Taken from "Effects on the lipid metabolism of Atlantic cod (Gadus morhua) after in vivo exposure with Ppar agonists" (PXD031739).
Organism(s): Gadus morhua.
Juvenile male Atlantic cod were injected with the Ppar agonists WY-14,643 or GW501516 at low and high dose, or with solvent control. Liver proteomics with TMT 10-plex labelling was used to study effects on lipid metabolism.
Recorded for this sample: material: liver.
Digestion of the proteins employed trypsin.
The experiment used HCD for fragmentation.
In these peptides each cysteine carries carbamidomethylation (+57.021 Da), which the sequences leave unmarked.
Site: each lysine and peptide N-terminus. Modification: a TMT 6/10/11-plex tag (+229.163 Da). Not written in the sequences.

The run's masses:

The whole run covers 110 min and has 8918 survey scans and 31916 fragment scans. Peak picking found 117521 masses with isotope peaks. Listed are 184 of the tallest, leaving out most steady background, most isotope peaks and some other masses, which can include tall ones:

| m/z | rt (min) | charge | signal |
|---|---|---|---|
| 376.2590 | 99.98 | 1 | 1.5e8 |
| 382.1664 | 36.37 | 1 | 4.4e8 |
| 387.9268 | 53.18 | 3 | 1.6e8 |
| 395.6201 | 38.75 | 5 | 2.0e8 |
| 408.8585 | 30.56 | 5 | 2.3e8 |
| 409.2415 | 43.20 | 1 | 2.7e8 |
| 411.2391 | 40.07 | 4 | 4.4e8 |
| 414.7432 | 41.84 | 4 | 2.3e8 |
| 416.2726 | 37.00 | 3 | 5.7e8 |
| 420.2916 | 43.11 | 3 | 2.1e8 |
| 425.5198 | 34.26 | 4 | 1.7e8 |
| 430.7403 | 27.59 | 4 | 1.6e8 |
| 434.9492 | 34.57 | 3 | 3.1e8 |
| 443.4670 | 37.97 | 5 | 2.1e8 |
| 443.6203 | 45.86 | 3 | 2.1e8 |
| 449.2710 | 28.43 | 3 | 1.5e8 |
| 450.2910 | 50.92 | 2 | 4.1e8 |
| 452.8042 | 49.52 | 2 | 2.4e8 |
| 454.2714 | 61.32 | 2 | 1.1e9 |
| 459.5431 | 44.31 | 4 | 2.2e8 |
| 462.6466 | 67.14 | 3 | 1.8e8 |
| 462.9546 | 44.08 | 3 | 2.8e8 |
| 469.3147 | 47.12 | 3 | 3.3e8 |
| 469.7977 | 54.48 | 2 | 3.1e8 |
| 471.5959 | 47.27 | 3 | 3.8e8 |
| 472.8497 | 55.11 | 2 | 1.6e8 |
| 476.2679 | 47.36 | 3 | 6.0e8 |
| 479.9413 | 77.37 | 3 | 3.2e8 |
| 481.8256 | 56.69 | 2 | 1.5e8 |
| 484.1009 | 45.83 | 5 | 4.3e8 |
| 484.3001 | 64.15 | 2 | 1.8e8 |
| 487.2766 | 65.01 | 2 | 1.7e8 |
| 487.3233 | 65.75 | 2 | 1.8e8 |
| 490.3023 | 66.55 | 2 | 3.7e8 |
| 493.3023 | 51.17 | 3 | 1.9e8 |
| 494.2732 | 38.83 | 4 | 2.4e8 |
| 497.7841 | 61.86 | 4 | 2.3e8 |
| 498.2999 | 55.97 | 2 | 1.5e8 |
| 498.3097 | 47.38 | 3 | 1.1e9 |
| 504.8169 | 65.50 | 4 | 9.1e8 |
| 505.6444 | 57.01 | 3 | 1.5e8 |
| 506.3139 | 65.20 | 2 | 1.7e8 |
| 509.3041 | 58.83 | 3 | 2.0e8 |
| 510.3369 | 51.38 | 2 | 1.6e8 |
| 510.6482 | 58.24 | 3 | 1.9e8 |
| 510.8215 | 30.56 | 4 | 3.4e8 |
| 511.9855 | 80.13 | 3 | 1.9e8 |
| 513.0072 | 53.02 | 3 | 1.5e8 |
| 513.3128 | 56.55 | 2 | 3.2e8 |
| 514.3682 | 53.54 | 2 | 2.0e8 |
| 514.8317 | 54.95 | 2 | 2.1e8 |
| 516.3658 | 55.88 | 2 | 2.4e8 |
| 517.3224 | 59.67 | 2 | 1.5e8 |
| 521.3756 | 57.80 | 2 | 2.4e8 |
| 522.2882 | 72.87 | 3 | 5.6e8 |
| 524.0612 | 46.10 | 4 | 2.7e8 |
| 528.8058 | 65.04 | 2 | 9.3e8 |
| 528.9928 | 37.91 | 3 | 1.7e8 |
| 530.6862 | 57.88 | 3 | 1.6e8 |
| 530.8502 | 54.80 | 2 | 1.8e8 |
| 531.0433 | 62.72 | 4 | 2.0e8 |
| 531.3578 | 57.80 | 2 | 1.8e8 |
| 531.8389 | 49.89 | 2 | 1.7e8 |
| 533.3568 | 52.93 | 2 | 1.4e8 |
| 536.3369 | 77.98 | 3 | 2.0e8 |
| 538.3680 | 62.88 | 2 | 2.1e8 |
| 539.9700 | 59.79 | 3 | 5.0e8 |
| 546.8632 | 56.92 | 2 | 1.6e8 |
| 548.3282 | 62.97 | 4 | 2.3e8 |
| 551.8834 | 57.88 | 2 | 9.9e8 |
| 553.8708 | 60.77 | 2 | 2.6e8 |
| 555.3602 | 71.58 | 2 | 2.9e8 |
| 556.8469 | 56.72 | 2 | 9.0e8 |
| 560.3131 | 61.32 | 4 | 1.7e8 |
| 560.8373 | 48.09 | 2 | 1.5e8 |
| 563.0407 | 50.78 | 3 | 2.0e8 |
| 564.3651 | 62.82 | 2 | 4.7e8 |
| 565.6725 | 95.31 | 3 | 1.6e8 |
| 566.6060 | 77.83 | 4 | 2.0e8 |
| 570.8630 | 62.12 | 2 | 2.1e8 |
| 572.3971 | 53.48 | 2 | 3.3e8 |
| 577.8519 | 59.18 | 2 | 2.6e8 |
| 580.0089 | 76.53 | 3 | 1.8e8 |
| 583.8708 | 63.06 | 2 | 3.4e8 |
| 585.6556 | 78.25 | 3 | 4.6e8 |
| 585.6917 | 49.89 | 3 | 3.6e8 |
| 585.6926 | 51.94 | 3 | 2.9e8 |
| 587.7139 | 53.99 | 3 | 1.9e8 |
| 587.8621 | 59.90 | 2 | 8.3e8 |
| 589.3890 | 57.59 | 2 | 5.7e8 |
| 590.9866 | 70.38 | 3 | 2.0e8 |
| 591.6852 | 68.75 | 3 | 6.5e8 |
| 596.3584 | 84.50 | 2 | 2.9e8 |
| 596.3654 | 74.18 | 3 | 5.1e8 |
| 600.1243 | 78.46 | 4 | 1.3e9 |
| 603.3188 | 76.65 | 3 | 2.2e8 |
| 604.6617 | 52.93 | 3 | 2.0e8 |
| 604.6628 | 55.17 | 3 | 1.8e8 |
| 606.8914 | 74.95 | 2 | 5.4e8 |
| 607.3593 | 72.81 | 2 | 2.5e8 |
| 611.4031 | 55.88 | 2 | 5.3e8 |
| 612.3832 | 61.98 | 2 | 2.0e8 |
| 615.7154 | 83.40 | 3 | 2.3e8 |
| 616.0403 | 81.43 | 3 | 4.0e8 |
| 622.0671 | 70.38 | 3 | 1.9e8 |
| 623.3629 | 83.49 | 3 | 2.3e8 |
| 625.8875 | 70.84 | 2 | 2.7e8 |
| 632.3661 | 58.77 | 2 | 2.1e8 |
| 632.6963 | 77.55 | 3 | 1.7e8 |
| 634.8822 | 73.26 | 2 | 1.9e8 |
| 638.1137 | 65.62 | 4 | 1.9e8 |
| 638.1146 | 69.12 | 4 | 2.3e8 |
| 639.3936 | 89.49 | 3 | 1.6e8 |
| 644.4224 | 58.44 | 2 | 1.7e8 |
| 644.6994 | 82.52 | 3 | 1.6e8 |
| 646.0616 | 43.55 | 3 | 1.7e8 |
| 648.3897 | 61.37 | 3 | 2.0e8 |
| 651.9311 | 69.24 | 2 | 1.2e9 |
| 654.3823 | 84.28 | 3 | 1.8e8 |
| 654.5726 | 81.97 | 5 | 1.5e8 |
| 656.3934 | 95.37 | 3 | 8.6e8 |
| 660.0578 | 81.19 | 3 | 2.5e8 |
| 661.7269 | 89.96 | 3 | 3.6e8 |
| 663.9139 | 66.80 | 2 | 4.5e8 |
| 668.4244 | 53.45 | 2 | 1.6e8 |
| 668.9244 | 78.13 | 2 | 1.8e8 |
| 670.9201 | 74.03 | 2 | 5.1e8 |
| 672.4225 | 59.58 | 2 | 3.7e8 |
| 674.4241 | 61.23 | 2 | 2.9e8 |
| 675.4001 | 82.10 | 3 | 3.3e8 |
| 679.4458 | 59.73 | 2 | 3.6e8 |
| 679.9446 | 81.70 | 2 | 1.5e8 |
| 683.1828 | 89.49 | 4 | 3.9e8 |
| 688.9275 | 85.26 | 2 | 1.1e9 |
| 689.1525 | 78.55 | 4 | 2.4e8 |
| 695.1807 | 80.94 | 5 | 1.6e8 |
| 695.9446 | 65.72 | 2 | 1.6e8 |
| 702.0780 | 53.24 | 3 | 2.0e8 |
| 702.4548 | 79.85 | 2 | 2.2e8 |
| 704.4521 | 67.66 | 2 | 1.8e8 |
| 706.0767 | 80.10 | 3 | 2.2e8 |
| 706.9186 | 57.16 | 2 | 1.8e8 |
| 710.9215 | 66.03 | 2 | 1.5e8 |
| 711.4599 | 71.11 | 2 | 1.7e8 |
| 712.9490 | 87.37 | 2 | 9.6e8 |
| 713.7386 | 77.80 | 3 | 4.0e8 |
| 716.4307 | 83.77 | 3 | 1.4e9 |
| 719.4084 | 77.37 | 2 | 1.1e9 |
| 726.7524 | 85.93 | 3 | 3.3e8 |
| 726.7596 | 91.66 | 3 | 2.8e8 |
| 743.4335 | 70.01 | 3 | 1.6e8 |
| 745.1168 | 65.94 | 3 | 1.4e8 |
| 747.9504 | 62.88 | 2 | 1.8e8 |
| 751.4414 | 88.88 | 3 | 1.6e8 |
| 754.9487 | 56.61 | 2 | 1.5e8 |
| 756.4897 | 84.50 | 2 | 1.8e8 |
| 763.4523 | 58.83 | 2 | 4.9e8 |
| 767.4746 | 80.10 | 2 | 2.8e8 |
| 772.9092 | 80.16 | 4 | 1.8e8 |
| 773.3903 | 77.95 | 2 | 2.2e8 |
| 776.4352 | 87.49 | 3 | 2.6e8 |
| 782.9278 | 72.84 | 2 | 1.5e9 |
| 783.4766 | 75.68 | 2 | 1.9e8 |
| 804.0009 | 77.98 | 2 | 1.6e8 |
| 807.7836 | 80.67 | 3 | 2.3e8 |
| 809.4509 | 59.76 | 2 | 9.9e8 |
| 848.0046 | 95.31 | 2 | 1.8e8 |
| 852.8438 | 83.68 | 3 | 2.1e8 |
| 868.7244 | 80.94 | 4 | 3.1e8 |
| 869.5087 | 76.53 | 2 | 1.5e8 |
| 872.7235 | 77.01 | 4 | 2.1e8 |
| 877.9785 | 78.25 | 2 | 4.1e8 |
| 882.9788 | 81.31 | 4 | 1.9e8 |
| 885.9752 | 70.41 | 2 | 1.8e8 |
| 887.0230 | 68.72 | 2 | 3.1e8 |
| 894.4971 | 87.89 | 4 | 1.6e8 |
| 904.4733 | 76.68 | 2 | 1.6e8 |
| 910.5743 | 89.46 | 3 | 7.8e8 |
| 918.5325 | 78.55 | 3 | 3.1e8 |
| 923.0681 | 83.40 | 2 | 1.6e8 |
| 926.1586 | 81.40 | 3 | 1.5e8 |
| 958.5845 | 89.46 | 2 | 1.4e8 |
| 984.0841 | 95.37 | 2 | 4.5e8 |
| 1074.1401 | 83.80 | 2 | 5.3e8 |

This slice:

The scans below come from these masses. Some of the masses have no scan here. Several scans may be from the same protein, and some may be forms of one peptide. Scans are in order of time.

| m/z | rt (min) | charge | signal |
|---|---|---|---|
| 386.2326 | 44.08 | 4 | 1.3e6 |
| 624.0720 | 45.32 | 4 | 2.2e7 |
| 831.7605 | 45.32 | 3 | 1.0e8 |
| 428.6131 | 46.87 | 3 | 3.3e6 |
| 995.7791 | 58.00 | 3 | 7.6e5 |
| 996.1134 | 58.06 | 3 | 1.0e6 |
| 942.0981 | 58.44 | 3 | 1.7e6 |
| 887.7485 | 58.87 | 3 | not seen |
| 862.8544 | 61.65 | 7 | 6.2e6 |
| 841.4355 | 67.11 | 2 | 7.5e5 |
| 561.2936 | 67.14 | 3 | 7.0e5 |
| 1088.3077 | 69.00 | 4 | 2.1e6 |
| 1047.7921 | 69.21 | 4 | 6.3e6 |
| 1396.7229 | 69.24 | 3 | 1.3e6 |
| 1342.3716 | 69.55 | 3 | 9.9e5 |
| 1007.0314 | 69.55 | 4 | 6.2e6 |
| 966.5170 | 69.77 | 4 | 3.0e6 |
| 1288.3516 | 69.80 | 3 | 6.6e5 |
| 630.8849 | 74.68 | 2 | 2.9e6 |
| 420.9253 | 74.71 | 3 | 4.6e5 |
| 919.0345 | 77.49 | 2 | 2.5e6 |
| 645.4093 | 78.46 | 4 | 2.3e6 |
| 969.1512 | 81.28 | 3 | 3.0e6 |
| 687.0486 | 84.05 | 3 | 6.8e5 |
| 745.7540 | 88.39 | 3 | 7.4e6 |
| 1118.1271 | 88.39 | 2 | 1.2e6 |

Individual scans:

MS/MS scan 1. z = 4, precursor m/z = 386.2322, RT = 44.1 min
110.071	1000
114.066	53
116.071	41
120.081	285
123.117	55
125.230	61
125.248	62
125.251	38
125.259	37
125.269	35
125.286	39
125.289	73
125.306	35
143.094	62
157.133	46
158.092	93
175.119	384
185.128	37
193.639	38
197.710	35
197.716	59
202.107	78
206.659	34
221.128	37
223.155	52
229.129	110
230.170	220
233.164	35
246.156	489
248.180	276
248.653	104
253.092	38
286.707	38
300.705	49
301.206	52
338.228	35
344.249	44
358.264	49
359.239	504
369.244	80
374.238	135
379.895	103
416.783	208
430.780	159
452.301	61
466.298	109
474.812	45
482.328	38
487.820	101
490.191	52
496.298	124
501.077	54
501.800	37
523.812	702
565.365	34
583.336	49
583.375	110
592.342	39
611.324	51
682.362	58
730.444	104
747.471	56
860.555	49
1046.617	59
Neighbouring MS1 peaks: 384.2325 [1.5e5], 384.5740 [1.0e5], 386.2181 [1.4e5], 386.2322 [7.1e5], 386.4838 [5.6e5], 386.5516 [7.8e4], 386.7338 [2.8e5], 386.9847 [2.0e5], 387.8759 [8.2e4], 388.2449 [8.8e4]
Fragment annotation:
175.119,y1+ +R
246.156,y2+ +A
359.239,y3+ +I
496.298,y4+ +H
248.653,y4++
611.324,y5+ +D
682.362,y6+ +A
193.639,b1++ +R
300.705,b3++ +LT
747.471,b4+ +F
374.238,b4++
860.555,b5+ +L
430.780,b5++
466.298,b6++ +A
1046.617,b7+ +D
523.812,b7++
592.342,b8++ +H
158.092,y1-NH3+
229.129,y2-NH3+
482.328,b2-NH3+
583.375,b3-NH3+
730.444,b4-NH3+
583.336,b8-H2O++
157.133,internal-LA-CO
185.128,internal-LA
253.092,internal-DH
110.071,immonium H
120.081,immonium F
230.170,tag ion
Leading candidate: RLTFLADHIAR
Match confidence: 99%
Also possible: none
Source protein: glutamine--tRNA ligase (qars1, A0A8C5C947)

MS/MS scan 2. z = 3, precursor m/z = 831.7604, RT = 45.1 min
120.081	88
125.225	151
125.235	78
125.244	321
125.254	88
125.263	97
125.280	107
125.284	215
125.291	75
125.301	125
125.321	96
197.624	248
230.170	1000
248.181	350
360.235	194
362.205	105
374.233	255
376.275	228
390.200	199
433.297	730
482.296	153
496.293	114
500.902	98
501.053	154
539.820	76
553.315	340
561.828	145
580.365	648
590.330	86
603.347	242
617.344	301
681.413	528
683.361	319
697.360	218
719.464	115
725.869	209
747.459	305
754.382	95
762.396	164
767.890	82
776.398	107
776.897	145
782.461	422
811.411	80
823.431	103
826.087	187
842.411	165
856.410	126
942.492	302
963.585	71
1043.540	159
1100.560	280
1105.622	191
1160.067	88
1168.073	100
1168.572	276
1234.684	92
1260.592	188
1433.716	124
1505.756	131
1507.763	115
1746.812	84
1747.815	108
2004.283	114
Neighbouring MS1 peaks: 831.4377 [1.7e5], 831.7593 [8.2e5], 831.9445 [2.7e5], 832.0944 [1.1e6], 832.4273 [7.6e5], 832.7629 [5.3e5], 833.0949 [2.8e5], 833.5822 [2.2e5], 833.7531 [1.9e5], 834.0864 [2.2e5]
Fragment annotation:
376.275,y1+ +K
433.297,y2+ +G
580.365,y3+ +F
681.413,y4+ +T
782.461,y5+ +T
942.492,y6+ +C
1043.540,y7+ +T
1100.560,y8+ +G
1260.592,y9+ +C
1746.812,y13+
390.200,b1+ +C
747.459,b2+ +K
374.233,b2++
496.293,b4++ +PF
1105.622,b5+ +N
553.315,b5++
617.344,b6++ +Q
697.360,b7++ +C
725.869,b8++ +G
776.398,b9++ +T
856.410,b10++ +C
1433.716,b8-NH3+
362.205,a1+
719.464,a2+
826.087,p-NH3+++
120.081,immonium F
230.170,tag ion
776.897,b9++ isotope
1747.815,y13+ isotope
Leading candidate: CKPFNQCGTCTTFGK
Match confidence: 99%
Also possible: none
Source protein: cathepsin X (A0A8C5FMC7)

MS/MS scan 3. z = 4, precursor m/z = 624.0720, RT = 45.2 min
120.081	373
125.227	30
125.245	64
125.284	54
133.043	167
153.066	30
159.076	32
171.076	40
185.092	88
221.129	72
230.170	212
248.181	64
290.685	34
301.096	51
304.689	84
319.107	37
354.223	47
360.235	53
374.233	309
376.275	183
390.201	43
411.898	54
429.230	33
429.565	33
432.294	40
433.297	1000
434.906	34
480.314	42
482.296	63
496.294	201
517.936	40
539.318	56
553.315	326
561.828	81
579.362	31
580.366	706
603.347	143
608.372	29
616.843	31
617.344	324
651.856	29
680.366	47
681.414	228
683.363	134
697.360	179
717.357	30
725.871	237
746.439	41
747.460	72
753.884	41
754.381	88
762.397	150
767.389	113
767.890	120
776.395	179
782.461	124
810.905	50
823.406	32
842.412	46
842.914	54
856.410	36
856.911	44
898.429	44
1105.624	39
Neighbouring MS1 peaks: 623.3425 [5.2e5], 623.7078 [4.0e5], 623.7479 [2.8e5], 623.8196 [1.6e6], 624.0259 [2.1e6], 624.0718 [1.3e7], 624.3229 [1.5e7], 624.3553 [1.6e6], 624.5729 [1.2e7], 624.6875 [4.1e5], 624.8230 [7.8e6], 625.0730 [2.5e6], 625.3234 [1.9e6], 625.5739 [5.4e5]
The same neutral mass as scan 2, at another charge and at about the same time. The peaks in common include scan 2's b8++, b9++, b10++, y1+, y2+, y3+, y4+ and y5+.
Fragment annotation:
376.275,y1+ +K
433.297,y2+ +G
580.366,y3+ +F
290.685,y3++
681.414,y4+ +T
782.461,y5+ +T
390.201,b1+ +C
747.460,b2+ +K
374.233,b2++
496.294,b4++ +PF
1105.624,b5+ +N
553.315,b5++
617.344,b6++ +Q
697.360,b7++ +C
725.871,b8++ +G
776.395,b9++ +T
856.410,b10++ +C
717.357,b8-NH3++
767.389,b9-H2O++
159.076,internal-GT
301.096,internal-CGT-H2O
319.107,internal-CGT
120.081,immonium F
133.043,immonium C(cam)
230.170,tag ion
767.890,b9-H2O++ isotope
856.911,b10++ isotope
Leading candidate: CKPFNQCGTCTTFGK
Match confidence: 99%
Also possible: none
Source protein: cathepsin X (A0A8C5FMC7)

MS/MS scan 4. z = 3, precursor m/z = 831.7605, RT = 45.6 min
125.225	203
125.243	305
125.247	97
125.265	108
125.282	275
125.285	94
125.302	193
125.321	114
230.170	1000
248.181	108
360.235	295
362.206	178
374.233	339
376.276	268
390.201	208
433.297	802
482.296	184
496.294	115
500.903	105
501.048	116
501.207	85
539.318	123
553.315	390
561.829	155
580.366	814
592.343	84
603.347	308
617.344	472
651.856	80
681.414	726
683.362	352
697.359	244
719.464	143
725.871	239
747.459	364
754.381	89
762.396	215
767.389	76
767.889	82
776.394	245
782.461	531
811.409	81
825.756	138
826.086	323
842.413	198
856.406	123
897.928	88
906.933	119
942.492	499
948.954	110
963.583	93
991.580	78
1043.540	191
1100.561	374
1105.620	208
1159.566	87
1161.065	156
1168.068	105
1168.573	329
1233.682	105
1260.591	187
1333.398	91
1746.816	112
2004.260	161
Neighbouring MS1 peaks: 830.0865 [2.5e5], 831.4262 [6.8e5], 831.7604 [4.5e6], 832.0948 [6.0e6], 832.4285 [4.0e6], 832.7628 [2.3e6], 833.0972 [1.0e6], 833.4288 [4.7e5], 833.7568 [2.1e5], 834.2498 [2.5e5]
Same precursor as scan 2. Shared peaks include that scan's y3+, y4+, y5+, y6+, y7+, y8+, y9+ and y13+.
Fragment annotation:
376.276,y1+ +K
433.297,y2+ +G
580.366,y3+ +F
681.414,y4+ +T
782.461,y5+ +T
942.492,y6+ +C
1043.540,y7+ +T
1100.561,y8+ +G
1260.591,y9+ +C
1746.816,y13+
390.201,b1+ +C
747.459,b2+ +K
374.233,b2++
991.580,b4+ +PF
496.294,b4++
1105.620,b5+ +N
553.315,b5++
1233.682,b6+ +Q
617.344,b6++
697.359,b7++ +C
725.871,b8++ +G
776.394,b9++ +T
856.406,b10++ +C
906.933,b11++ +T
767.389,b9-H2O++
897.928,b11-H2O++
362.206,a1+
719.464,a2+
963.583,a4+
825.756,p-H2O+++
826.086,p-NH3+++
230.170,tag ion
767.889,b9-H2O++ isotope
Leading candidate: CKPFNQCGTCTTFGK
Match confidence: 99%
Also possible: none
Source protein: cathepsin X (A0A8C5FMC7)

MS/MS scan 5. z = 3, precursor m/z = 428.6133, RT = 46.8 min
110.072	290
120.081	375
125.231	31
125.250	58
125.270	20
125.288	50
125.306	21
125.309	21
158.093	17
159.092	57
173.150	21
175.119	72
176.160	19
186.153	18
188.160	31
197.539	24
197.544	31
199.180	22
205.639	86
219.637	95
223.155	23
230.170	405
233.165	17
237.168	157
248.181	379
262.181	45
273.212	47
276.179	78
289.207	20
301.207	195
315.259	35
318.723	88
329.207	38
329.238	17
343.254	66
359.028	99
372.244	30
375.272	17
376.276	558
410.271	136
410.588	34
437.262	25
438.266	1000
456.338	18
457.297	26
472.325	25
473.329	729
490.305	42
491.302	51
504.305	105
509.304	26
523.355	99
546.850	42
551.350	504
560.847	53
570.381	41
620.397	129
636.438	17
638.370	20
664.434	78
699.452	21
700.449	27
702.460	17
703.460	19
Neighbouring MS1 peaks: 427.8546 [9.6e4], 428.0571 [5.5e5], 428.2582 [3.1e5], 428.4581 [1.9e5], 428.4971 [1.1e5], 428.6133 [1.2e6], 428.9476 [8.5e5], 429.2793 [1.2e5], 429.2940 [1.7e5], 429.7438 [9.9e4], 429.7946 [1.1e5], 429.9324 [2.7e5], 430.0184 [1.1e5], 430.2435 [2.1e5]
Fragment annotation:
376.276,y1+ +K
473.329,y2+ +P
237.168,y2++
620.397,y3+ +F
301.207,b1+ +A
438.266,b2+ +H
219.637,b2++
551.350,b3+ +L
276.179,b3++
664.434,b4+ +I
273.212,a1+
410.271,a2+
523.355,a3+
636.438,a4+
110.072,immonium H
120.081,immonium F
230.170,tag ion
Leading candidate: AHLIFPK
Match confidence: 95%
Also possible: none
Source protein: Ubiquitin-conjugating enzyme E2 G1 (ube2g1b, A0A8C4ZGL6)

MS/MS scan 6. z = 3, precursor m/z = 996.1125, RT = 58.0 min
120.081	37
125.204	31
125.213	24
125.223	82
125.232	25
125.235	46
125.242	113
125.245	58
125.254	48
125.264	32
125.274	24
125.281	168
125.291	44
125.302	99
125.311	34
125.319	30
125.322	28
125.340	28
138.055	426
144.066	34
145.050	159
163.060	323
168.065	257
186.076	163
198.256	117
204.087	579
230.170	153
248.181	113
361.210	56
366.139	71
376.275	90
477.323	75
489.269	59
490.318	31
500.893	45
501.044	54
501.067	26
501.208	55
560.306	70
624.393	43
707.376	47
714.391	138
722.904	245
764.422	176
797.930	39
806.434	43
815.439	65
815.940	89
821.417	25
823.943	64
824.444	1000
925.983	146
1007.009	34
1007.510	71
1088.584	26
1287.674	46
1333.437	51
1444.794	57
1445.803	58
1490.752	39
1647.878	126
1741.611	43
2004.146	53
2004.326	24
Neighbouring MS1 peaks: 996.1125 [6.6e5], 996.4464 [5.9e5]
Fragment annotation:
376.275,y1+ +K
477.323,y2+ +T
624.393,y3+ +F
361.210,b1+ +M
489.269,b2+ +Q
560.306,b3+ +A
707.376,b4+ +F
821.417,b5+ +N
138.055,HexNAc fragment oxonium
144.066,HexNAc fragment oxonium
168.065,HexNAc-2H2O oxonium
186.076,HexNAc-H2O oxonium
204.087,HexNAc oxonium
366.139,HexHexNAc oxonium
722.904,Y0++
824.444,Y1++
925.983,Y2++
1007.009,Y3++
1444.794,Y0+
1647.878,Y1+
120.081,immonium F
230.170,tag ion
1007.510,Y3++ isotope
1445.803,Y0+ isotope
Leading candidate: MQAFN(HexNAc2Hex7)FTK as its M+1 isotope
Match confidence: 90%
Also possible: none
Source protein: Lysosome-associated membrane glycoprotein 2-like luminal domain-containing protein (cd68, A0A8C5CIY5)

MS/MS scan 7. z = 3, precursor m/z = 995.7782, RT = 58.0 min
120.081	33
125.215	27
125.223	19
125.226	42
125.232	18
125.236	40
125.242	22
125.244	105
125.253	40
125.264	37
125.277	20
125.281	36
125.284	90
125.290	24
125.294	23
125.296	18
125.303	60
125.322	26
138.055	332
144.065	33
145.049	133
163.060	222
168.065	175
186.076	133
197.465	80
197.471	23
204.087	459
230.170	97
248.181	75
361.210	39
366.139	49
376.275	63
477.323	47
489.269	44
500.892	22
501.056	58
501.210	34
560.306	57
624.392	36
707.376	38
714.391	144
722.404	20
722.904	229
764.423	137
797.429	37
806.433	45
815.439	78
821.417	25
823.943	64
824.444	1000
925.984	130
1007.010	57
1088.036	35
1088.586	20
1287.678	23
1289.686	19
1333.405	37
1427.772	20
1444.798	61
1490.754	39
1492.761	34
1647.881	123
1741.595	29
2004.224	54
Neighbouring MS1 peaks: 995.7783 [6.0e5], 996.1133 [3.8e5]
Fragment annotation:
376.275,y1+ +K
477.323,y2+ +T
624.392,y3+ +F
361.210,b1+ +M
489.269,b2+ +Q
560.306,b3+ +A
707.376,b4+ +F
821.417,b5+ +N
138.055,HexNAc fragment oxonium
144.065,HexNAc fragment oxonium
168.065,HexNAc-2H2O oxonium
186.076,HexNAc-H2O oxonium
204.087,HexNAc oxonium
366.139,HexHexNAc oxonium
722.904,Y0++
824.444,Y1++
925.984,Y2++
1007.010,Y3++
1088.036,Y4++
1444.798,Y0+
1647.881,Y1+
120.081,immonium F
230.170,tag ion
Leading candidate: MQAFN(HexNAc2Hex7)FTK
Match confidence: 90%
Also possible: none
Source protein: Lysosome-associated membrane glycoprotein 2-like luminal domain-containing protein (cd68, A0A8C5CIY5)

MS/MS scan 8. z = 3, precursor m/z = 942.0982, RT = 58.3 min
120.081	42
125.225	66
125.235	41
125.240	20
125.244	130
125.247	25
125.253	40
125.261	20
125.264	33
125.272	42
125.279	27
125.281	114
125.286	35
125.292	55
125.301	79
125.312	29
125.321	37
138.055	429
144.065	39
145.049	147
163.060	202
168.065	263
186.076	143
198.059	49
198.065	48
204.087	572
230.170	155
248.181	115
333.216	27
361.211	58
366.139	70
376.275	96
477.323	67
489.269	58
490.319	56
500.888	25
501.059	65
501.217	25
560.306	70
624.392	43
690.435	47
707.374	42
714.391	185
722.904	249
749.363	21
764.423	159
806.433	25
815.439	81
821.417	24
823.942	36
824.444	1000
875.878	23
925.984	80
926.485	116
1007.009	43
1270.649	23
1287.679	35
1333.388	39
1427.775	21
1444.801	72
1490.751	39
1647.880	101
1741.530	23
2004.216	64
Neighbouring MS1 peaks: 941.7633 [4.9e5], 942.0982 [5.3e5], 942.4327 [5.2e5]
Fragment annotation:
376.275,y1+ +K
477.323,y2+ +T
624.392,y3+ +F
361.211,b1+ +M
489.269,b2+ +Q
560.306,b3+ +A
707.374,b4+ +F
821.417,b5+ +N
333.216,a1+
138.055,HexNAc fragment oxonium
144.065,HexNAc fragment oxonium
168.065,HexNAc-2H2O oxonium
186.076,HexNAc-H2O oxonium
204.087,HexNAc oxonium
366.139,HexHexNAc oxonium
722.904,Y0++
824.444,Y1++
925.984,Y2++
1007.009,Y3++
1444.801,Y0+
1647.880,Y1+
120.081,immonium F
230.170,tag ion
926.485,Y2++ isotope
Leading candidate: MQAFN(HexNAc2Hex6)FTK as its M+1 isotope
Match confidence: 90%
Also possible: none
Source protein: Lysosome-associated membrane glycoprotein 2-like luminal domain-containing protein (cd68, A0A8C5CIY5)

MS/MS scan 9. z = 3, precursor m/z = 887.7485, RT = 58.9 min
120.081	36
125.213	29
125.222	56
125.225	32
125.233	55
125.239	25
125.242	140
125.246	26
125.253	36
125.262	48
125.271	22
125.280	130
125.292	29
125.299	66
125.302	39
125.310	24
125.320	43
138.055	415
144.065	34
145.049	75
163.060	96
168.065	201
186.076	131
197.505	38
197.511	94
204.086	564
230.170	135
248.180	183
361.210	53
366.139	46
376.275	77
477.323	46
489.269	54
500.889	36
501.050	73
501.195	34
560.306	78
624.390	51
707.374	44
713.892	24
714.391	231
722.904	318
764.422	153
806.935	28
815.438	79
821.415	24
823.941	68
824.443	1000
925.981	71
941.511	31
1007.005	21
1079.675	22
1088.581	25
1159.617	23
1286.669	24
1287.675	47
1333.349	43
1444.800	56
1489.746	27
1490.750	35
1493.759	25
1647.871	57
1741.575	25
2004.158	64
Fragment annotation:
376.275,y1+ +K
477.323,y2+ +T
624.390,y3+ +F
361.210,b1+ +M
489.269,b2+ +Q
560.306,b3+ +A
707.374,b4+ +F
821.415,b5+ +N
138.055,HexNAc fragment oxonium
144.065,HexNAc fragment oxonium
168.065,HexNAc-2H2O oxonium
186.076,HexNAc-H2O oxonium
204.086,HexNAc oxonium
366.139,HexHexNAc oxonium
722.904,Y0++
824.443,Y1++
925.981,Y2++
1007.005,Y3++
1444.800,Y0+
1647.871,Y1+
120.081,immonium F
230.170,tag ion
Leading candidate: MQAFN(HexNAc2Hex5)FTK
Match confidence: 90%
Also possible: none
Source protein: Lysosome-associated membrane glycoprotein 2-like luminal domain-containing protein (cd68, A0A8C5CIY5)

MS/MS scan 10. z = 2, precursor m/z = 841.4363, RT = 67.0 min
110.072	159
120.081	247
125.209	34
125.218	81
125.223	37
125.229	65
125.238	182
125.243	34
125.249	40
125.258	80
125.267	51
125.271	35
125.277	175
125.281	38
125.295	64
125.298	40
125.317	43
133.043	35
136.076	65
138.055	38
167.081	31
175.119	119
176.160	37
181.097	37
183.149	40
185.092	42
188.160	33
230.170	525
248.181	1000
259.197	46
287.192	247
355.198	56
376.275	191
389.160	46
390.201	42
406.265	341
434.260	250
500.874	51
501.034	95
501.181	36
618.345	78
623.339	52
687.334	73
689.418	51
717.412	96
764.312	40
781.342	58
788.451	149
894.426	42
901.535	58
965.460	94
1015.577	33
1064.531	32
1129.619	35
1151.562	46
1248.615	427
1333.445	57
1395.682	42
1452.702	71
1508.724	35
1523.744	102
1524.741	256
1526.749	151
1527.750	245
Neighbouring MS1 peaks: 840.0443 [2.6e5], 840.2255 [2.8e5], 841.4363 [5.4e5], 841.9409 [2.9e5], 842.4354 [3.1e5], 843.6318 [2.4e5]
Fragment annotation:
175.119,y1+ +R
781.342,y6+
894.426,y7+ +I
965.460,y8+ +A
1064.531,y9+ +V
1151.562,y10+ +S
1248.615,y11+ +P
1395.682,y12+ +F
287.192,b1+ +G
434.260,b2+ +F
618.345,b4+ +PS
717.412,b5+ +V
788.451,b6+ +A
901.535,b7+ +I
1015.577,b8+ +N
1129.619,b9+ +N
389.160,y3-NH3+
764.312,y6-NH3+
259.197,a1+
406.265,a2+
689.418,a5+
355.198,internal-PSVA
120.081,immonium F
133.043,immonium C(cam)
230.170,tag ion
Leading candidate: GFPSVAINNFCAR
Match confidence: 99%
Also possible: none
Source protein: glutamine--tRNA ligase (qars1, A0A8C5C947)

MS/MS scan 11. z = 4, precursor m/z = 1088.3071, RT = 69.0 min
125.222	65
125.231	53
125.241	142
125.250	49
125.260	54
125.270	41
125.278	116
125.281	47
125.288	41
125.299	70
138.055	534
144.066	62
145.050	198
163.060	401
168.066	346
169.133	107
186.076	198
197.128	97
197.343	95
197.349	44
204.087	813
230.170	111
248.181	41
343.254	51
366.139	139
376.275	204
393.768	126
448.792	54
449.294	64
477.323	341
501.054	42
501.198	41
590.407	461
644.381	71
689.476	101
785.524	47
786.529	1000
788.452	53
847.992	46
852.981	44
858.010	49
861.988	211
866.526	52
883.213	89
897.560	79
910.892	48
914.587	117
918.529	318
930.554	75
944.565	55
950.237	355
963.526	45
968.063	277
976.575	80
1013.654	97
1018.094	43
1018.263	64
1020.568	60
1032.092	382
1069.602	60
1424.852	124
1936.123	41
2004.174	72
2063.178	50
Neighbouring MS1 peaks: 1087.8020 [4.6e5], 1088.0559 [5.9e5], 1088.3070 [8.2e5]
Fragment annotation: no ion series assigned
Leading candidate: none found

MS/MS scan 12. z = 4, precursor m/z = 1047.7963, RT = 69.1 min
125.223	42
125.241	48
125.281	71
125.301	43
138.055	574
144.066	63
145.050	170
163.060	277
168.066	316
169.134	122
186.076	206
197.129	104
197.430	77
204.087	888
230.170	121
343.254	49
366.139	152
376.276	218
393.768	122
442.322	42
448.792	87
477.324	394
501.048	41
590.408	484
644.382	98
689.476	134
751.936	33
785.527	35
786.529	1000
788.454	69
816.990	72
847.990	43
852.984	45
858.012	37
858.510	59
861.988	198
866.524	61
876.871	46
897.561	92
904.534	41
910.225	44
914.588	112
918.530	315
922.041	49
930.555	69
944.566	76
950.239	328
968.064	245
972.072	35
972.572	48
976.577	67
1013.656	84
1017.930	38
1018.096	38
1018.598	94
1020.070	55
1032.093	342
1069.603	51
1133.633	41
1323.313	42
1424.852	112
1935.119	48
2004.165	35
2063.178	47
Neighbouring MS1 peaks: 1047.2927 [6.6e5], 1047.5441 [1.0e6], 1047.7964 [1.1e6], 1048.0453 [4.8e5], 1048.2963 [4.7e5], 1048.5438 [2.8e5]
Fragment annotation:
376.276,y1+ +K
477.324,y2+ +T
590.408,y3+ +L
689.476,y4+ +V
786.529,y5+ +P
393.768,y5++
914.588,y6+ +Q
1013.656,y7+ +V
343.254,b1+ +L
442.322,b2+ +V
644.382,b4+ +SD
816.990,b11++
866.524,b12++ +V
930.555,b13++ +Q
897.561,y6-NH3+
448.792,y6-H2O++
751.936,b10-NH3++
858.012,b12-NH3++
922.041,b13-NH3++
138.055,HexNAc fragment oxonium
144.066,HexNAc fragment oxonium
168.066,HexNAc-2H2O oxonium
186.076,HexNAc-H2O oxonium
204.087,HexNAc oxonium
366.139,HexHexNAc oxonium
950.239,Y1+++
1017.930,Y2+++
1323.313,Y0++
1424.852,Y1++
169.134,internal-PV-CO
197.129,internal-PV
230.170,tag ion
858.510,b12-NH3++ isotope
Leading candidate: LVSDKVN(HexNAc2Hex7)GTFIVQPVLTK as its M+2 isotope
Match confidence: 90%
Also possible: none
Source protein: Lysosome-associated membrane glycoprotein 2-like luminal domain-containing protein (cd68, A0A8C5CIY5)

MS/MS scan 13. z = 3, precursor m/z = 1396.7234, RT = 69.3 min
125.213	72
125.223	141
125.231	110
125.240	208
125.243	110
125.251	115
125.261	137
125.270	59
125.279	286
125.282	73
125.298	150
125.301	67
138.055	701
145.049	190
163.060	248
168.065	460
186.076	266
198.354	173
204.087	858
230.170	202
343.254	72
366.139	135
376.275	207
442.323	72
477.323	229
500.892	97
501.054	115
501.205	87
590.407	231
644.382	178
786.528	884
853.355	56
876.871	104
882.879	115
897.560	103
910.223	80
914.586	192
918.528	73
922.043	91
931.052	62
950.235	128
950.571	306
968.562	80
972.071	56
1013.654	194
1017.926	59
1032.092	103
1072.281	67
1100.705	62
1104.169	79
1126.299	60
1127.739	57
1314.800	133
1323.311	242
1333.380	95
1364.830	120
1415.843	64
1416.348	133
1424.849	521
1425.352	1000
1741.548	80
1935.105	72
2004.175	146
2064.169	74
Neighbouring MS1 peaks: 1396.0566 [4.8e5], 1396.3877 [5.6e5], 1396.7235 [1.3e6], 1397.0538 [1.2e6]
Fragment annotation:
376.275,y1+ +K
477.323,y2+ +T
590.407,y3+ +L
786.528,y5+ +PV
914.586,y6+ +Q
1013.654,y7+ +V
343.254,b1+ +L
442.323,b2+ +V
644.382,b4+ +SD
1100.705,b6+ +KV
897.560,y6-NH3+
922.043,b13-NH3++
138.055,HexNAc fragment oxonium
168.065,HexNAc-2H2O oxonium
186.076,HexNAc-H2O oxonium
204.087,HexNAc oxonium
366.139,HexHexNAc oxonium
950.235,Y1+++
1017.926,Y2+++
1323.311,Y0++
1424.849,Y1++
230.170,tag ion
950.571,Y1+++ isotope
1425.352,Y1++ isotope
Leading candidate: LVSDKVN(HexNAc2Hex7)GTFIVQPVLTK as its M+2 isotope
Match confidence: 90%
Also possible: none
Source protein: Lysosome-associated membrane glycoprotein 2-like luminal domain-containing protein (cd68, A0A8C5CIY5)

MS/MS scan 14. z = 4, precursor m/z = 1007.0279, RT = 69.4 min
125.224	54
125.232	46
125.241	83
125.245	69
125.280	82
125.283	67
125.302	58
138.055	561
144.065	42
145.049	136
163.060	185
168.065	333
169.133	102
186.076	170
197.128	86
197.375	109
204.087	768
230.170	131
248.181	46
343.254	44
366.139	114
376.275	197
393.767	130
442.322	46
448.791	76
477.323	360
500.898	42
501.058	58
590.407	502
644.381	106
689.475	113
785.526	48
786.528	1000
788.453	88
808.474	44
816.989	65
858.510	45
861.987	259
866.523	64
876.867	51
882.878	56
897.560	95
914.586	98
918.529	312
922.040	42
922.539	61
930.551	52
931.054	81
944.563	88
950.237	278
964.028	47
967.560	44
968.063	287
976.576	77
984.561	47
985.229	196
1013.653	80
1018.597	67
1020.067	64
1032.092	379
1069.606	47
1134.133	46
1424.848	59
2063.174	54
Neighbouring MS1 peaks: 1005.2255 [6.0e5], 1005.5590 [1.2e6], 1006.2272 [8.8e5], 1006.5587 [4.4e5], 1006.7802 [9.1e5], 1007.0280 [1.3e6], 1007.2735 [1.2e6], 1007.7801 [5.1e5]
Fragment annotation: no ion series assigned
Leading candidate: unassigned

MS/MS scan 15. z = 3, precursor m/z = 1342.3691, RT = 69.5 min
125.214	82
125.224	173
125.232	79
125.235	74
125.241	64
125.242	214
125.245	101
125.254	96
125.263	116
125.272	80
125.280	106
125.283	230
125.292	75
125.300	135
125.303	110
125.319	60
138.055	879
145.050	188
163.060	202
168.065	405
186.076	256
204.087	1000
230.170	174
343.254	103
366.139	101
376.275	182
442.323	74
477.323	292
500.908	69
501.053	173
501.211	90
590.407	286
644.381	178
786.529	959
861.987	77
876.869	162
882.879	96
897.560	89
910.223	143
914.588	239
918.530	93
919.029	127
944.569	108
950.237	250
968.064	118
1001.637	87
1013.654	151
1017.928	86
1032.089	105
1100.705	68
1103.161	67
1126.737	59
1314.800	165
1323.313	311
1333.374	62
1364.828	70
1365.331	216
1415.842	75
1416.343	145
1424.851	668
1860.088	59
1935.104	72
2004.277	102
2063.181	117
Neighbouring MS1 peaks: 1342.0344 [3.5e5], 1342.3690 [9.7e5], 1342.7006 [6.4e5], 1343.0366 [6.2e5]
Fragment annotation:
376.275,y1+ +K
477.323,y2+ +T
590.407,y3+ +L
786.529,y5+ +PV
914.588,y6+ +Q
1013.654,y7+ +V
1126.737,y8+ +I
343.254,b1+ +L
442.323,b2+ +V
644.381,b4+ +SD
1001.637,b5+ +K
1100.705,b6+ +V
1860.088,b13+
897.560,y6-NH3+
138.055,HexNAc fragment oxonium
168.065,HexNAc-2H2O oxonium
186.076,HexNAc-H2O oxonium
204.087,HexNAc oxonium
366.139,HexHexNAc oxonium
950.237,Y1+++
1017.928,Y2+++
1323.313,Y0++
1424.851,Y1++
230.170,tag ion
Leading candidate: LVSDKVN(HexNAc2Hex6)GTFIVQPVLTK as its M+1 isotope
Match confidence: 90%
Also possible: none
Source protein: Lysosome-associated membrane glycoprotein 2-like luminal domain-containing protein (cd68, A0A8C5CIY5)

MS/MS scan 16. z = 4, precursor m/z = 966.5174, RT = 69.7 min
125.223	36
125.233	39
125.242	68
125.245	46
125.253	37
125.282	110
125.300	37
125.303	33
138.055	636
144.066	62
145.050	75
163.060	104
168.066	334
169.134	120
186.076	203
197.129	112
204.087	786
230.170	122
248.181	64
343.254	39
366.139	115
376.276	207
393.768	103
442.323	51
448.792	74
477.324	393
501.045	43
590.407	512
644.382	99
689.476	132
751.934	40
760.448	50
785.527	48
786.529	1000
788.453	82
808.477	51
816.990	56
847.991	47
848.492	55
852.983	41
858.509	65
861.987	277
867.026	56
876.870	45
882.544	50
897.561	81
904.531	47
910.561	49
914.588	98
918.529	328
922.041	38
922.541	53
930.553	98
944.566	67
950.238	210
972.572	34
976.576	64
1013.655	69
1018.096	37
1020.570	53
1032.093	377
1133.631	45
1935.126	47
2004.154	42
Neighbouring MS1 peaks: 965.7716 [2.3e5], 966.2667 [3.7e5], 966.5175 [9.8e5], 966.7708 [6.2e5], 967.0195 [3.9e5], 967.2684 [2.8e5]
Fragment annotation:
376.276,y1+ +K
477.324,y2+ +T
590.407,y3+ +L
689.476,y4+ +V
786.529,y5+ +P
393.768,y5++
914.588,y6+ +Q
1013.655,y7+ +V
343.254,b1+ +L
442.323,b2+ +V
644.382,b4+ +SD
760.448,b10++
816.990,b11++ +I
930.553,b13++ +VQ
897.561,y6-NH3+
448.792,y6-H2O++
751.934,b10-NH3++
808.477,b11-NH3++
922.041,b13-NH3++
138.055,HexNAc fragment oxonium
144.066,HexNAc fragment oxonium
168.066,HexNAc-2H2O oxonium
186.076,HexNAc-H2O oxonium
204.087,HexNAc oxonium
366.139,HexHexNAc oxonium
882.544,Y0+++
950.238,Y1+++
169.134,internal-PV-CO
197.129,internal-PV
230.170,tag ion
922.541,b13-NH3++ isotope
Leading candidate: LVSDKVN(HexNAc2Hex5)GTFIVQPVLTK as its M+1 isotope
Match confidence: 90%
Also possible: none
Source protein: Lysosome-associated membrane glycoprotein 2-like luminal domain-containing protein (cd68, A0A8C5CIY5)

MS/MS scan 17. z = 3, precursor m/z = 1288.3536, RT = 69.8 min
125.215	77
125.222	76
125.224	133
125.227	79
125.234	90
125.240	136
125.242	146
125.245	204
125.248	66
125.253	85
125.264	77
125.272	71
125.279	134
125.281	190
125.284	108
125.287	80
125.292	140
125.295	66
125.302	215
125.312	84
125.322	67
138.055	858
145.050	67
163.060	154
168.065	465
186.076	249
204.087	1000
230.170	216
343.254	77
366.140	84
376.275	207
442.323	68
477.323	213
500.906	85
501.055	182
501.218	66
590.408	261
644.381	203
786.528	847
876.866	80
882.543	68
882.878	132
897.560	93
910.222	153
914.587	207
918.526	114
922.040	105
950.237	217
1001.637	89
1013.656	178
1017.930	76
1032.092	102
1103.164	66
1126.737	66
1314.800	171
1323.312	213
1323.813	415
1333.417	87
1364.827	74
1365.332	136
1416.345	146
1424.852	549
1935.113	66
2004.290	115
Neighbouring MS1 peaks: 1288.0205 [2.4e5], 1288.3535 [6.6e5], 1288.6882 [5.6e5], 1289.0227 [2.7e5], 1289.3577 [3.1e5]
Fragment annotation:
376.275,y1+ +K
477.323,y2+ +T
590.408,y3+ +L
786.528,y5+ +PV
914.587,y6+ +Q
1013.656,y7+ +V
1126.737,y8+ +I
343.254,b1+ +L
442.323,b2+ +V
644.381,b4+ +SD
1001.637,b5+ +K
897.560,y6-NH3+
922.040,b13-NH3++
138.055,HexNAc fragment oxonium
168.065,HexNAc-2H2O oxonium
186.076,HexNAc-H2O oxonium
204.087,HexNAc oxonium
366.140,HexHexNAc oxonium
882.543,Y0+++
950.237,Y1+++
1017.930,Y2+++
1323.312,Y0++
1424.852,Y1++
230.170,tag ion
882.878,Y0+++ isotope
1323.813,Y0++ isotope
Leading candidate: LVSDKVN(HexNAc2Hex5)GTFIVQPVLTK as its M+1 isotope
Match confidence: 90%
Also possible: none
Source protein: Lysosome-associated membrane glycoprotein 2-like luminal domain-containing protein (cd68, A0A8C5CIY5)

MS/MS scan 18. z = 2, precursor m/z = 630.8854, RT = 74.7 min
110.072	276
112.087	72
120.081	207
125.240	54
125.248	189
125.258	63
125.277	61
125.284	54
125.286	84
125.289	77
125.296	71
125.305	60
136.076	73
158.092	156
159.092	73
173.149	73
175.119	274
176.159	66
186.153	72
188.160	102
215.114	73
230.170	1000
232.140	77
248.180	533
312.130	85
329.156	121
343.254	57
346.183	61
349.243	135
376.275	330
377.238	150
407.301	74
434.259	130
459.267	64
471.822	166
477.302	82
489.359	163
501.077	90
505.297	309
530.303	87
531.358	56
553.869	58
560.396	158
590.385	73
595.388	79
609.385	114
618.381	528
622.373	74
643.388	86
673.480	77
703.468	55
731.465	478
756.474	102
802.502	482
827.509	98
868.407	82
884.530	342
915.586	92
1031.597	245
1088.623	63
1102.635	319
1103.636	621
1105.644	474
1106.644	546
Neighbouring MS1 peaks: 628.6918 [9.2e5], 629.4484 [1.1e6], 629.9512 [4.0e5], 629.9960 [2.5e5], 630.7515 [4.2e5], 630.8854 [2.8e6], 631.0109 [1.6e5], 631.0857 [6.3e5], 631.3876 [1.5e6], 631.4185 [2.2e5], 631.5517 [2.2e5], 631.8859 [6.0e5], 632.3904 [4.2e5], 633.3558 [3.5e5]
Fragment annotation:
175.119,y1+ +R
232.140,y2+ +G
346.183,y3+ +N
459.267,y4+ +L
530.303,y5+ +A
643.388,y6+ +L
756.474,y7+ +L
827.509,y8+ +A
884.530,y9+ +G
377.238,b1+ +F
434.259,b2+ +G
505.297,b3+ +A
618.381,b4+ +L
731.465,b5+ +L
802.502,b6+ +A
915.586,b7+ +L
158.092,y1-NH3+
215.114,y2-NH3+
329.156,y3-NH3+
349.243,a1+
477.302,a3+
590.385,a4+
703.468,a5+
622.373,p-NH3++
112.087,immonium R-NH3
120.081,immonium F
230.170,tag ion
Leading candidate: FGALLALNGR
Match confidence: 99%
Also possible: none
Source protein: Zgc:101858 (zgc:101858, A0A8C4YW71)

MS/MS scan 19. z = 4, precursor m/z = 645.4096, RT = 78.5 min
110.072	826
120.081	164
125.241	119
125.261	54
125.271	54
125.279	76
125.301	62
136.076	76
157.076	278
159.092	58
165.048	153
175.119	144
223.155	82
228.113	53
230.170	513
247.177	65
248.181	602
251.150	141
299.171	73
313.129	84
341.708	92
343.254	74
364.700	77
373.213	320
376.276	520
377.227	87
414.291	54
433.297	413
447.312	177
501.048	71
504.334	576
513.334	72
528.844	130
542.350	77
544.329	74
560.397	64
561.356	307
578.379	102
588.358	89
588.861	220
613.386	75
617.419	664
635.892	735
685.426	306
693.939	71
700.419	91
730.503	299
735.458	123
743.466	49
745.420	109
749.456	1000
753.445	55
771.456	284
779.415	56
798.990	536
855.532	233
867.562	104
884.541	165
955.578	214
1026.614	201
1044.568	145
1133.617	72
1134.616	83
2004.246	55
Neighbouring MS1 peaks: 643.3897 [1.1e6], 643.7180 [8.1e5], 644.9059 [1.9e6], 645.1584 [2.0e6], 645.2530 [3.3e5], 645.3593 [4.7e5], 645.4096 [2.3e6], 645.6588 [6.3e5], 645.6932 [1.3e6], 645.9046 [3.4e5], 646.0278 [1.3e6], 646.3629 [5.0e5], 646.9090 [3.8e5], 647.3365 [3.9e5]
Fragment annotation:
376.276,y1+ +K
447.312,y2+ +A
504.334,y3+ +G
617.419,y4+ +L
730.503,y5+ +L
867.562,y6+ +H
343.254,b1+ +I
528.844,b5++
578.379,b6++ +V
635.892,b7++ +D
685.426,b8++ +V
749.456,b9++ +Q
798.990,b10++ +V
855.532,b11++ +L
223.155,internal-LH-CO
251.150,internal-LH
700.419,internal-KNEV
110.072,immonium H
230.170,tag ion
Leading candidate: IIKNEVDVQVLHLLGAK as its M+2 isotope
Match confidence: 99%
Also possible: none
Source protein: glutamine--tRNA ligase (qars1, A0A8C5C947)

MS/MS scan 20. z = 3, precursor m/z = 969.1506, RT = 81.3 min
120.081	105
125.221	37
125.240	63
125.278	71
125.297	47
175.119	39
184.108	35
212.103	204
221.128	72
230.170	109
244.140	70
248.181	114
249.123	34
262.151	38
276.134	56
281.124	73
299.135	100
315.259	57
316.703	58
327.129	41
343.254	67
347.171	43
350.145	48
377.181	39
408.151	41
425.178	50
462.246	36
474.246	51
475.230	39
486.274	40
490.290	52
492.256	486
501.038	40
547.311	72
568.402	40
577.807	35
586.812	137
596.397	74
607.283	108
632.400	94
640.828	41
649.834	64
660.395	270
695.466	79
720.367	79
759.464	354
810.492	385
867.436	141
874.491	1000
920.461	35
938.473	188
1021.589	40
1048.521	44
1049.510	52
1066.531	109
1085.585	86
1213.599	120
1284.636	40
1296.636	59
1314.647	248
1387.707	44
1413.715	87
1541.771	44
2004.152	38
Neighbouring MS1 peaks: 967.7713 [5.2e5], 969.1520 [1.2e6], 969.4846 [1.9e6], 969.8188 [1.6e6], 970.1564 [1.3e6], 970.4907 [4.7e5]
Fragment annotation: no ion series assigned
Leading candidate: not identified

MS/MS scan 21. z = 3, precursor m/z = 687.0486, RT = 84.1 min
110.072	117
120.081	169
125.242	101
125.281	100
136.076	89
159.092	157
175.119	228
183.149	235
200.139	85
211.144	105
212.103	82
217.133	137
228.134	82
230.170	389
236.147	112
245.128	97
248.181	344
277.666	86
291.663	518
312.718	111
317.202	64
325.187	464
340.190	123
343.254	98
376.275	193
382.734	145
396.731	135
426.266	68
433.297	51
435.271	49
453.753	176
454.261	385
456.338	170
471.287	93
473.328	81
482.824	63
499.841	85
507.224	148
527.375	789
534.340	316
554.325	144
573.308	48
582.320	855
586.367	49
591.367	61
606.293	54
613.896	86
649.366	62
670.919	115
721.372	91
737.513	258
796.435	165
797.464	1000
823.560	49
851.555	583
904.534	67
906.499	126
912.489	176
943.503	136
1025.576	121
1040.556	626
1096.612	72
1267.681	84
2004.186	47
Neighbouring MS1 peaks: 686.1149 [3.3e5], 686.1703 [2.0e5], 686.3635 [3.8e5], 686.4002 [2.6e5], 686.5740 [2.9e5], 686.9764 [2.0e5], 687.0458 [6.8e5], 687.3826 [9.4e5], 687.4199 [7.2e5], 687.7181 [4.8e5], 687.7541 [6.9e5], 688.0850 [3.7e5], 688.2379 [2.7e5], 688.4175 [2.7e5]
Fragment annotation:
175.119,y1+ +R
435.271,y3+ +FL
534.340,y4+ +V
649.366,y5+ +D
325.187,y5++
796.435,y6+ +F
943.503,y7+ +F
1040.556,y8+ +P
1267.681,y10+ +NI
317.202,b1+ +S
454.261,b2+ +H
582.320,b3+ +Q
291.663,b3++
340.190,b4++ +P
396.731,b5++ +I
906.499,b6+ +N
453.753,b6++
426.266,a2+
554.325,a3+
183.149,internal-PI-CO
200.139,internal-IN-CO
211.144,internal-PI
217.133,internal-PF-CO
228.134,internal-IN
245.128,internal-PF
507.224,internal-PFFD
606.293,internal-PFFDV
110.072,immonium H
120.081,immonium F
230.170,tag ion
Leading candidate: SHQPINIPFFDVFLR
Match confidence: 99%
Also possible: none
Source protein: Cullin-9 (A0A8C5CTV9)

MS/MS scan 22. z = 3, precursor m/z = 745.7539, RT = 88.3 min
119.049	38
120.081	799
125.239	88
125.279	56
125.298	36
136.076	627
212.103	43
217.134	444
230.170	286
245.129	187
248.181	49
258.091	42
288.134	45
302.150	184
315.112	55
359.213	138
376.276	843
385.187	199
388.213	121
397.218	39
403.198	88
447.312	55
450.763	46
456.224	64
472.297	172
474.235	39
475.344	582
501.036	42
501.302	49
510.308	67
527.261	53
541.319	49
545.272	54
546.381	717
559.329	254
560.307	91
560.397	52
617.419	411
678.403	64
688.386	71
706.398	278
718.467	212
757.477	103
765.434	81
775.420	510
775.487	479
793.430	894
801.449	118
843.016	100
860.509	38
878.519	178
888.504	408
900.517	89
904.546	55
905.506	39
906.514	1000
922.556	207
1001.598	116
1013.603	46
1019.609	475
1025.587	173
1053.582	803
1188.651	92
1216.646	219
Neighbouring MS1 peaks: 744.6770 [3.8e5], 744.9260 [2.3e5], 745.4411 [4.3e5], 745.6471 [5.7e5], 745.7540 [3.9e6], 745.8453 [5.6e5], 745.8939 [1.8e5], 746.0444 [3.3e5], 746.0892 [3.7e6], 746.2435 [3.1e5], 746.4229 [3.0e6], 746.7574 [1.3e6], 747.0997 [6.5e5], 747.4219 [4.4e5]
Fragment annotation:
376.276,y1+ +K
475.344,y2+ +V
546.381,y3+ +A
617.419,y4+ +A
718.467,y5+ +T
775.487,y6+ +G
922.556,y7+ +F
1019.609,y8+ +P
510.308,y8++
765.434,y12++
359.213,b1+ +E
472.297,b2+ +L
559.329,b3+ +S
706.398,b4+ +F
793.430,b5+ +S
906.514,b6+ +L
1053.582,b7+ +F
1216.646,b8+ +Y
757.477,y6-H2O+
904.546,y7-H2O+
1001.598,y8-H2O+
501.302,y8-H2O++
541.319,b3-H2O+
688.386,b4-H2O+
775.420,b5-H2O+
888.504,b6-H2O+
678.403,a4+
878.519,a6+
1025.587,a7+
1188.651,a8+
217.134,internal-PF-CO
245.129,internal-PF
302.150,internal-PFG
403.198,internal-PFGT
474.235,internal-PFGTA
545.272,internal-PFGTAA
120.081,immonium F
136.076,immonium Y
230.170,tag ion
Leading candidate: ELSFSLFYPFGTAAVK
Match confidence: 99%
Also possible: none
Source protein: Lysosome-associated membrane glycoprotein 2-like luminal domain-containing protein (cd68, A0A8C5CIY5)

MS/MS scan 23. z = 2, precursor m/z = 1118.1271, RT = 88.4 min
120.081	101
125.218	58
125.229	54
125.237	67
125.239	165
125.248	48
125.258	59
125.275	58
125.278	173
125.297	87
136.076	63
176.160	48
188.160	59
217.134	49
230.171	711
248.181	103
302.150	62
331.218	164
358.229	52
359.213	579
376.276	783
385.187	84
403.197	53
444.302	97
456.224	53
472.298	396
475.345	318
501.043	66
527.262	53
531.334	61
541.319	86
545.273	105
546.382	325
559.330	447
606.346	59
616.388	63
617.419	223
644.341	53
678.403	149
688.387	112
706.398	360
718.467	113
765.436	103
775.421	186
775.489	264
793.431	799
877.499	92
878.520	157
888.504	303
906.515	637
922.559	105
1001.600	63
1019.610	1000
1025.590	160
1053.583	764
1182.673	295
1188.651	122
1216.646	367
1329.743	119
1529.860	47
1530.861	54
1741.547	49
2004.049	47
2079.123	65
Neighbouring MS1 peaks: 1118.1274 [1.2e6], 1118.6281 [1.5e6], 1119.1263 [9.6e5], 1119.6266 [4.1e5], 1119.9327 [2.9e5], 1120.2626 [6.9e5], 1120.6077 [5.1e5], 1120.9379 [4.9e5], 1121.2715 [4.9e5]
The same neutral mass as scan 22, in a different charge state and at about the same time. The peaks in common include scan 22's y2+, y3+, y4+, y5+, y6+, y7+, y8+ and y12++.
Fragment annotation:
376.276,y1+ +K
475.345,y2+ +V
546.382,y3+ +A
617.419,y4+ +A
718.467,y5+ +T
775.489,y6+ +G
922.559,y7+ +F
1019.610,y8+ +P
1182.673,y9+ +Y
1329.743,y10+ +F
1529.860,y12+ +SL
765.436,y12++
359.213,b1+ +E
472.298,b2+ +L
559.330,b3+ +S
706.398,b4+ +F
793.431,b5+ +S
906.515,b6+ +L
1053.583,b7+ +F
1216.646,b8+ +Y
1001.600,y8-H2O+
541.319,b3-H2O+
688.387,b4-H2O+
775.421,b5-H2O+
888.504,b6-H2O+
331.218,a1+
444.302,a2+
531.334,a3+
678.403,a4+
878.520,a6+
1025.590,a7+
1188.651,a8+
302.150,internal-PFG
403.197,internal-PFGT
545.273,internal-PFGTAA
120.081,immonium F
136.076,immonium Y
230.171,tag ion
1530.861,y12+ isotope
Leading candidate: ELSFSLFYPFGTAAVK
Match confidence: 99%
Also possible: none
Source protein: Lysosome-associated membrane glycoprotein 2-like luminal domain-containing protein (cd68, A0A8C5CIY5)

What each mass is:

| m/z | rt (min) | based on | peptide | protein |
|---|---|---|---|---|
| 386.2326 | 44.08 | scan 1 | RLTFLADHIAR | qars1 |
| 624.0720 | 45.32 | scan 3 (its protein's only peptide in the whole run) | CKPFNQCGTCTTFGK | cathepsin X (A0A8C5FMC7) (rests on one peptide) |
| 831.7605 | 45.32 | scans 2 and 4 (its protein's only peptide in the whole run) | CKPFNQCGTCTTFGK | cathepsin X (A0A8C5FMC7) (rests on one peptide) |
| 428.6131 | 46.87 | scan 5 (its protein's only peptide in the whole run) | AHLIFPK | ube2g1b (rests on one peptide) |
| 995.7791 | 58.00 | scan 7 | MQAFN(HexNAc2Hex7)FTK | cd68 |
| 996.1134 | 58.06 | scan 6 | MQAFN(HexNAc2Hex7)FTK as its M+1 isotope | cd68 |
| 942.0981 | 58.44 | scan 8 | MQAFN(HexNAc2Hex6)FTK as its M+1 isotope | cd68 |
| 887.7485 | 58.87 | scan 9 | MQAFN(HexNAc2Hex5)FTK | cd68 |
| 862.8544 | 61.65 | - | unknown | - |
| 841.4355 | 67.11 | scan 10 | GFPSVAINNFCAR | qars1 |
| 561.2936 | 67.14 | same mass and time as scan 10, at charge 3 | GFPSVAINNFCAR | qars1 |
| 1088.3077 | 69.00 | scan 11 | unknown | - |
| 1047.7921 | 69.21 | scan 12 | LVSDKVN(HexNAc2Hex7)GTFIVQPVLTK as its M+2 isotope | cd68 |
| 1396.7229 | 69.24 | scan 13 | LVSDKVN(HexNAc2Hex7)GTFIVQPVLTK as its M+2 isotope | cd68 |
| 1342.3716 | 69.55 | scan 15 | LVSDKVN(HexNAc2Hex6)GTFIVQPVLTK as its M+1 isotope | cd68 |
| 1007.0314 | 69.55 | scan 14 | unknown | - |
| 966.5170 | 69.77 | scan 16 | LVSDKVN(HexNAc2Hex5)GTFIVQPVLTK as its M+1 isotope | cd68 |
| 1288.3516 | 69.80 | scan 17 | LVSDKVN(HexNAc2Hex5)GTFIVQPVLTK as its M+1 isotope | cd68 |
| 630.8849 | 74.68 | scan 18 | FGALLALNGR | Zgc:101858 (A0A8C4YW71) |
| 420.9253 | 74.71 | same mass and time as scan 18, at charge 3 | FGALLALNGR | Zgc:101858 (A0A8C4YW71) |
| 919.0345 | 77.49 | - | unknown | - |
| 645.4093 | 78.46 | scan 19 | IIKNEVDVQVLHLLGAK as its M+2 isotope | qars1 |
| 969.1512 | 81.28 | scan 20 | unknown | - |
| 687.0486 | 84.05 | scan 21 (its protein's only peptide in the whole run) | SHQPINIPFFDVFLR | Cullin-9 (A0A8C5CTV9) (rests on one peptide) |
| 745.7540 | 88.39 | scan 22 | ELSFSLFYPFGTAAVK | cd68 |
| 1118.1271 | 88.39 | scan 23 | ELSFSLFYPFGTAAVK | cd68 |

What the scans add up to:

- Scans 1, 10 and 19: 3 peptides of glutamine--tRNA ligase (qars1, A0A8C5C947). These scans cover residues 67-77, 163-179 and 526-538 of its 789 residues.
- Scans 6, 7, 8, 9, 12, 13, 15, 16, 17, 22 and 23: 3 peptides of Lysosome-associated membrane glycoprotein 2-like luminal domain-containing protein (cd68, A0A8C5CIY5). These scans cover residues 214-231, 270-285 and 326-333 of its 385 residues.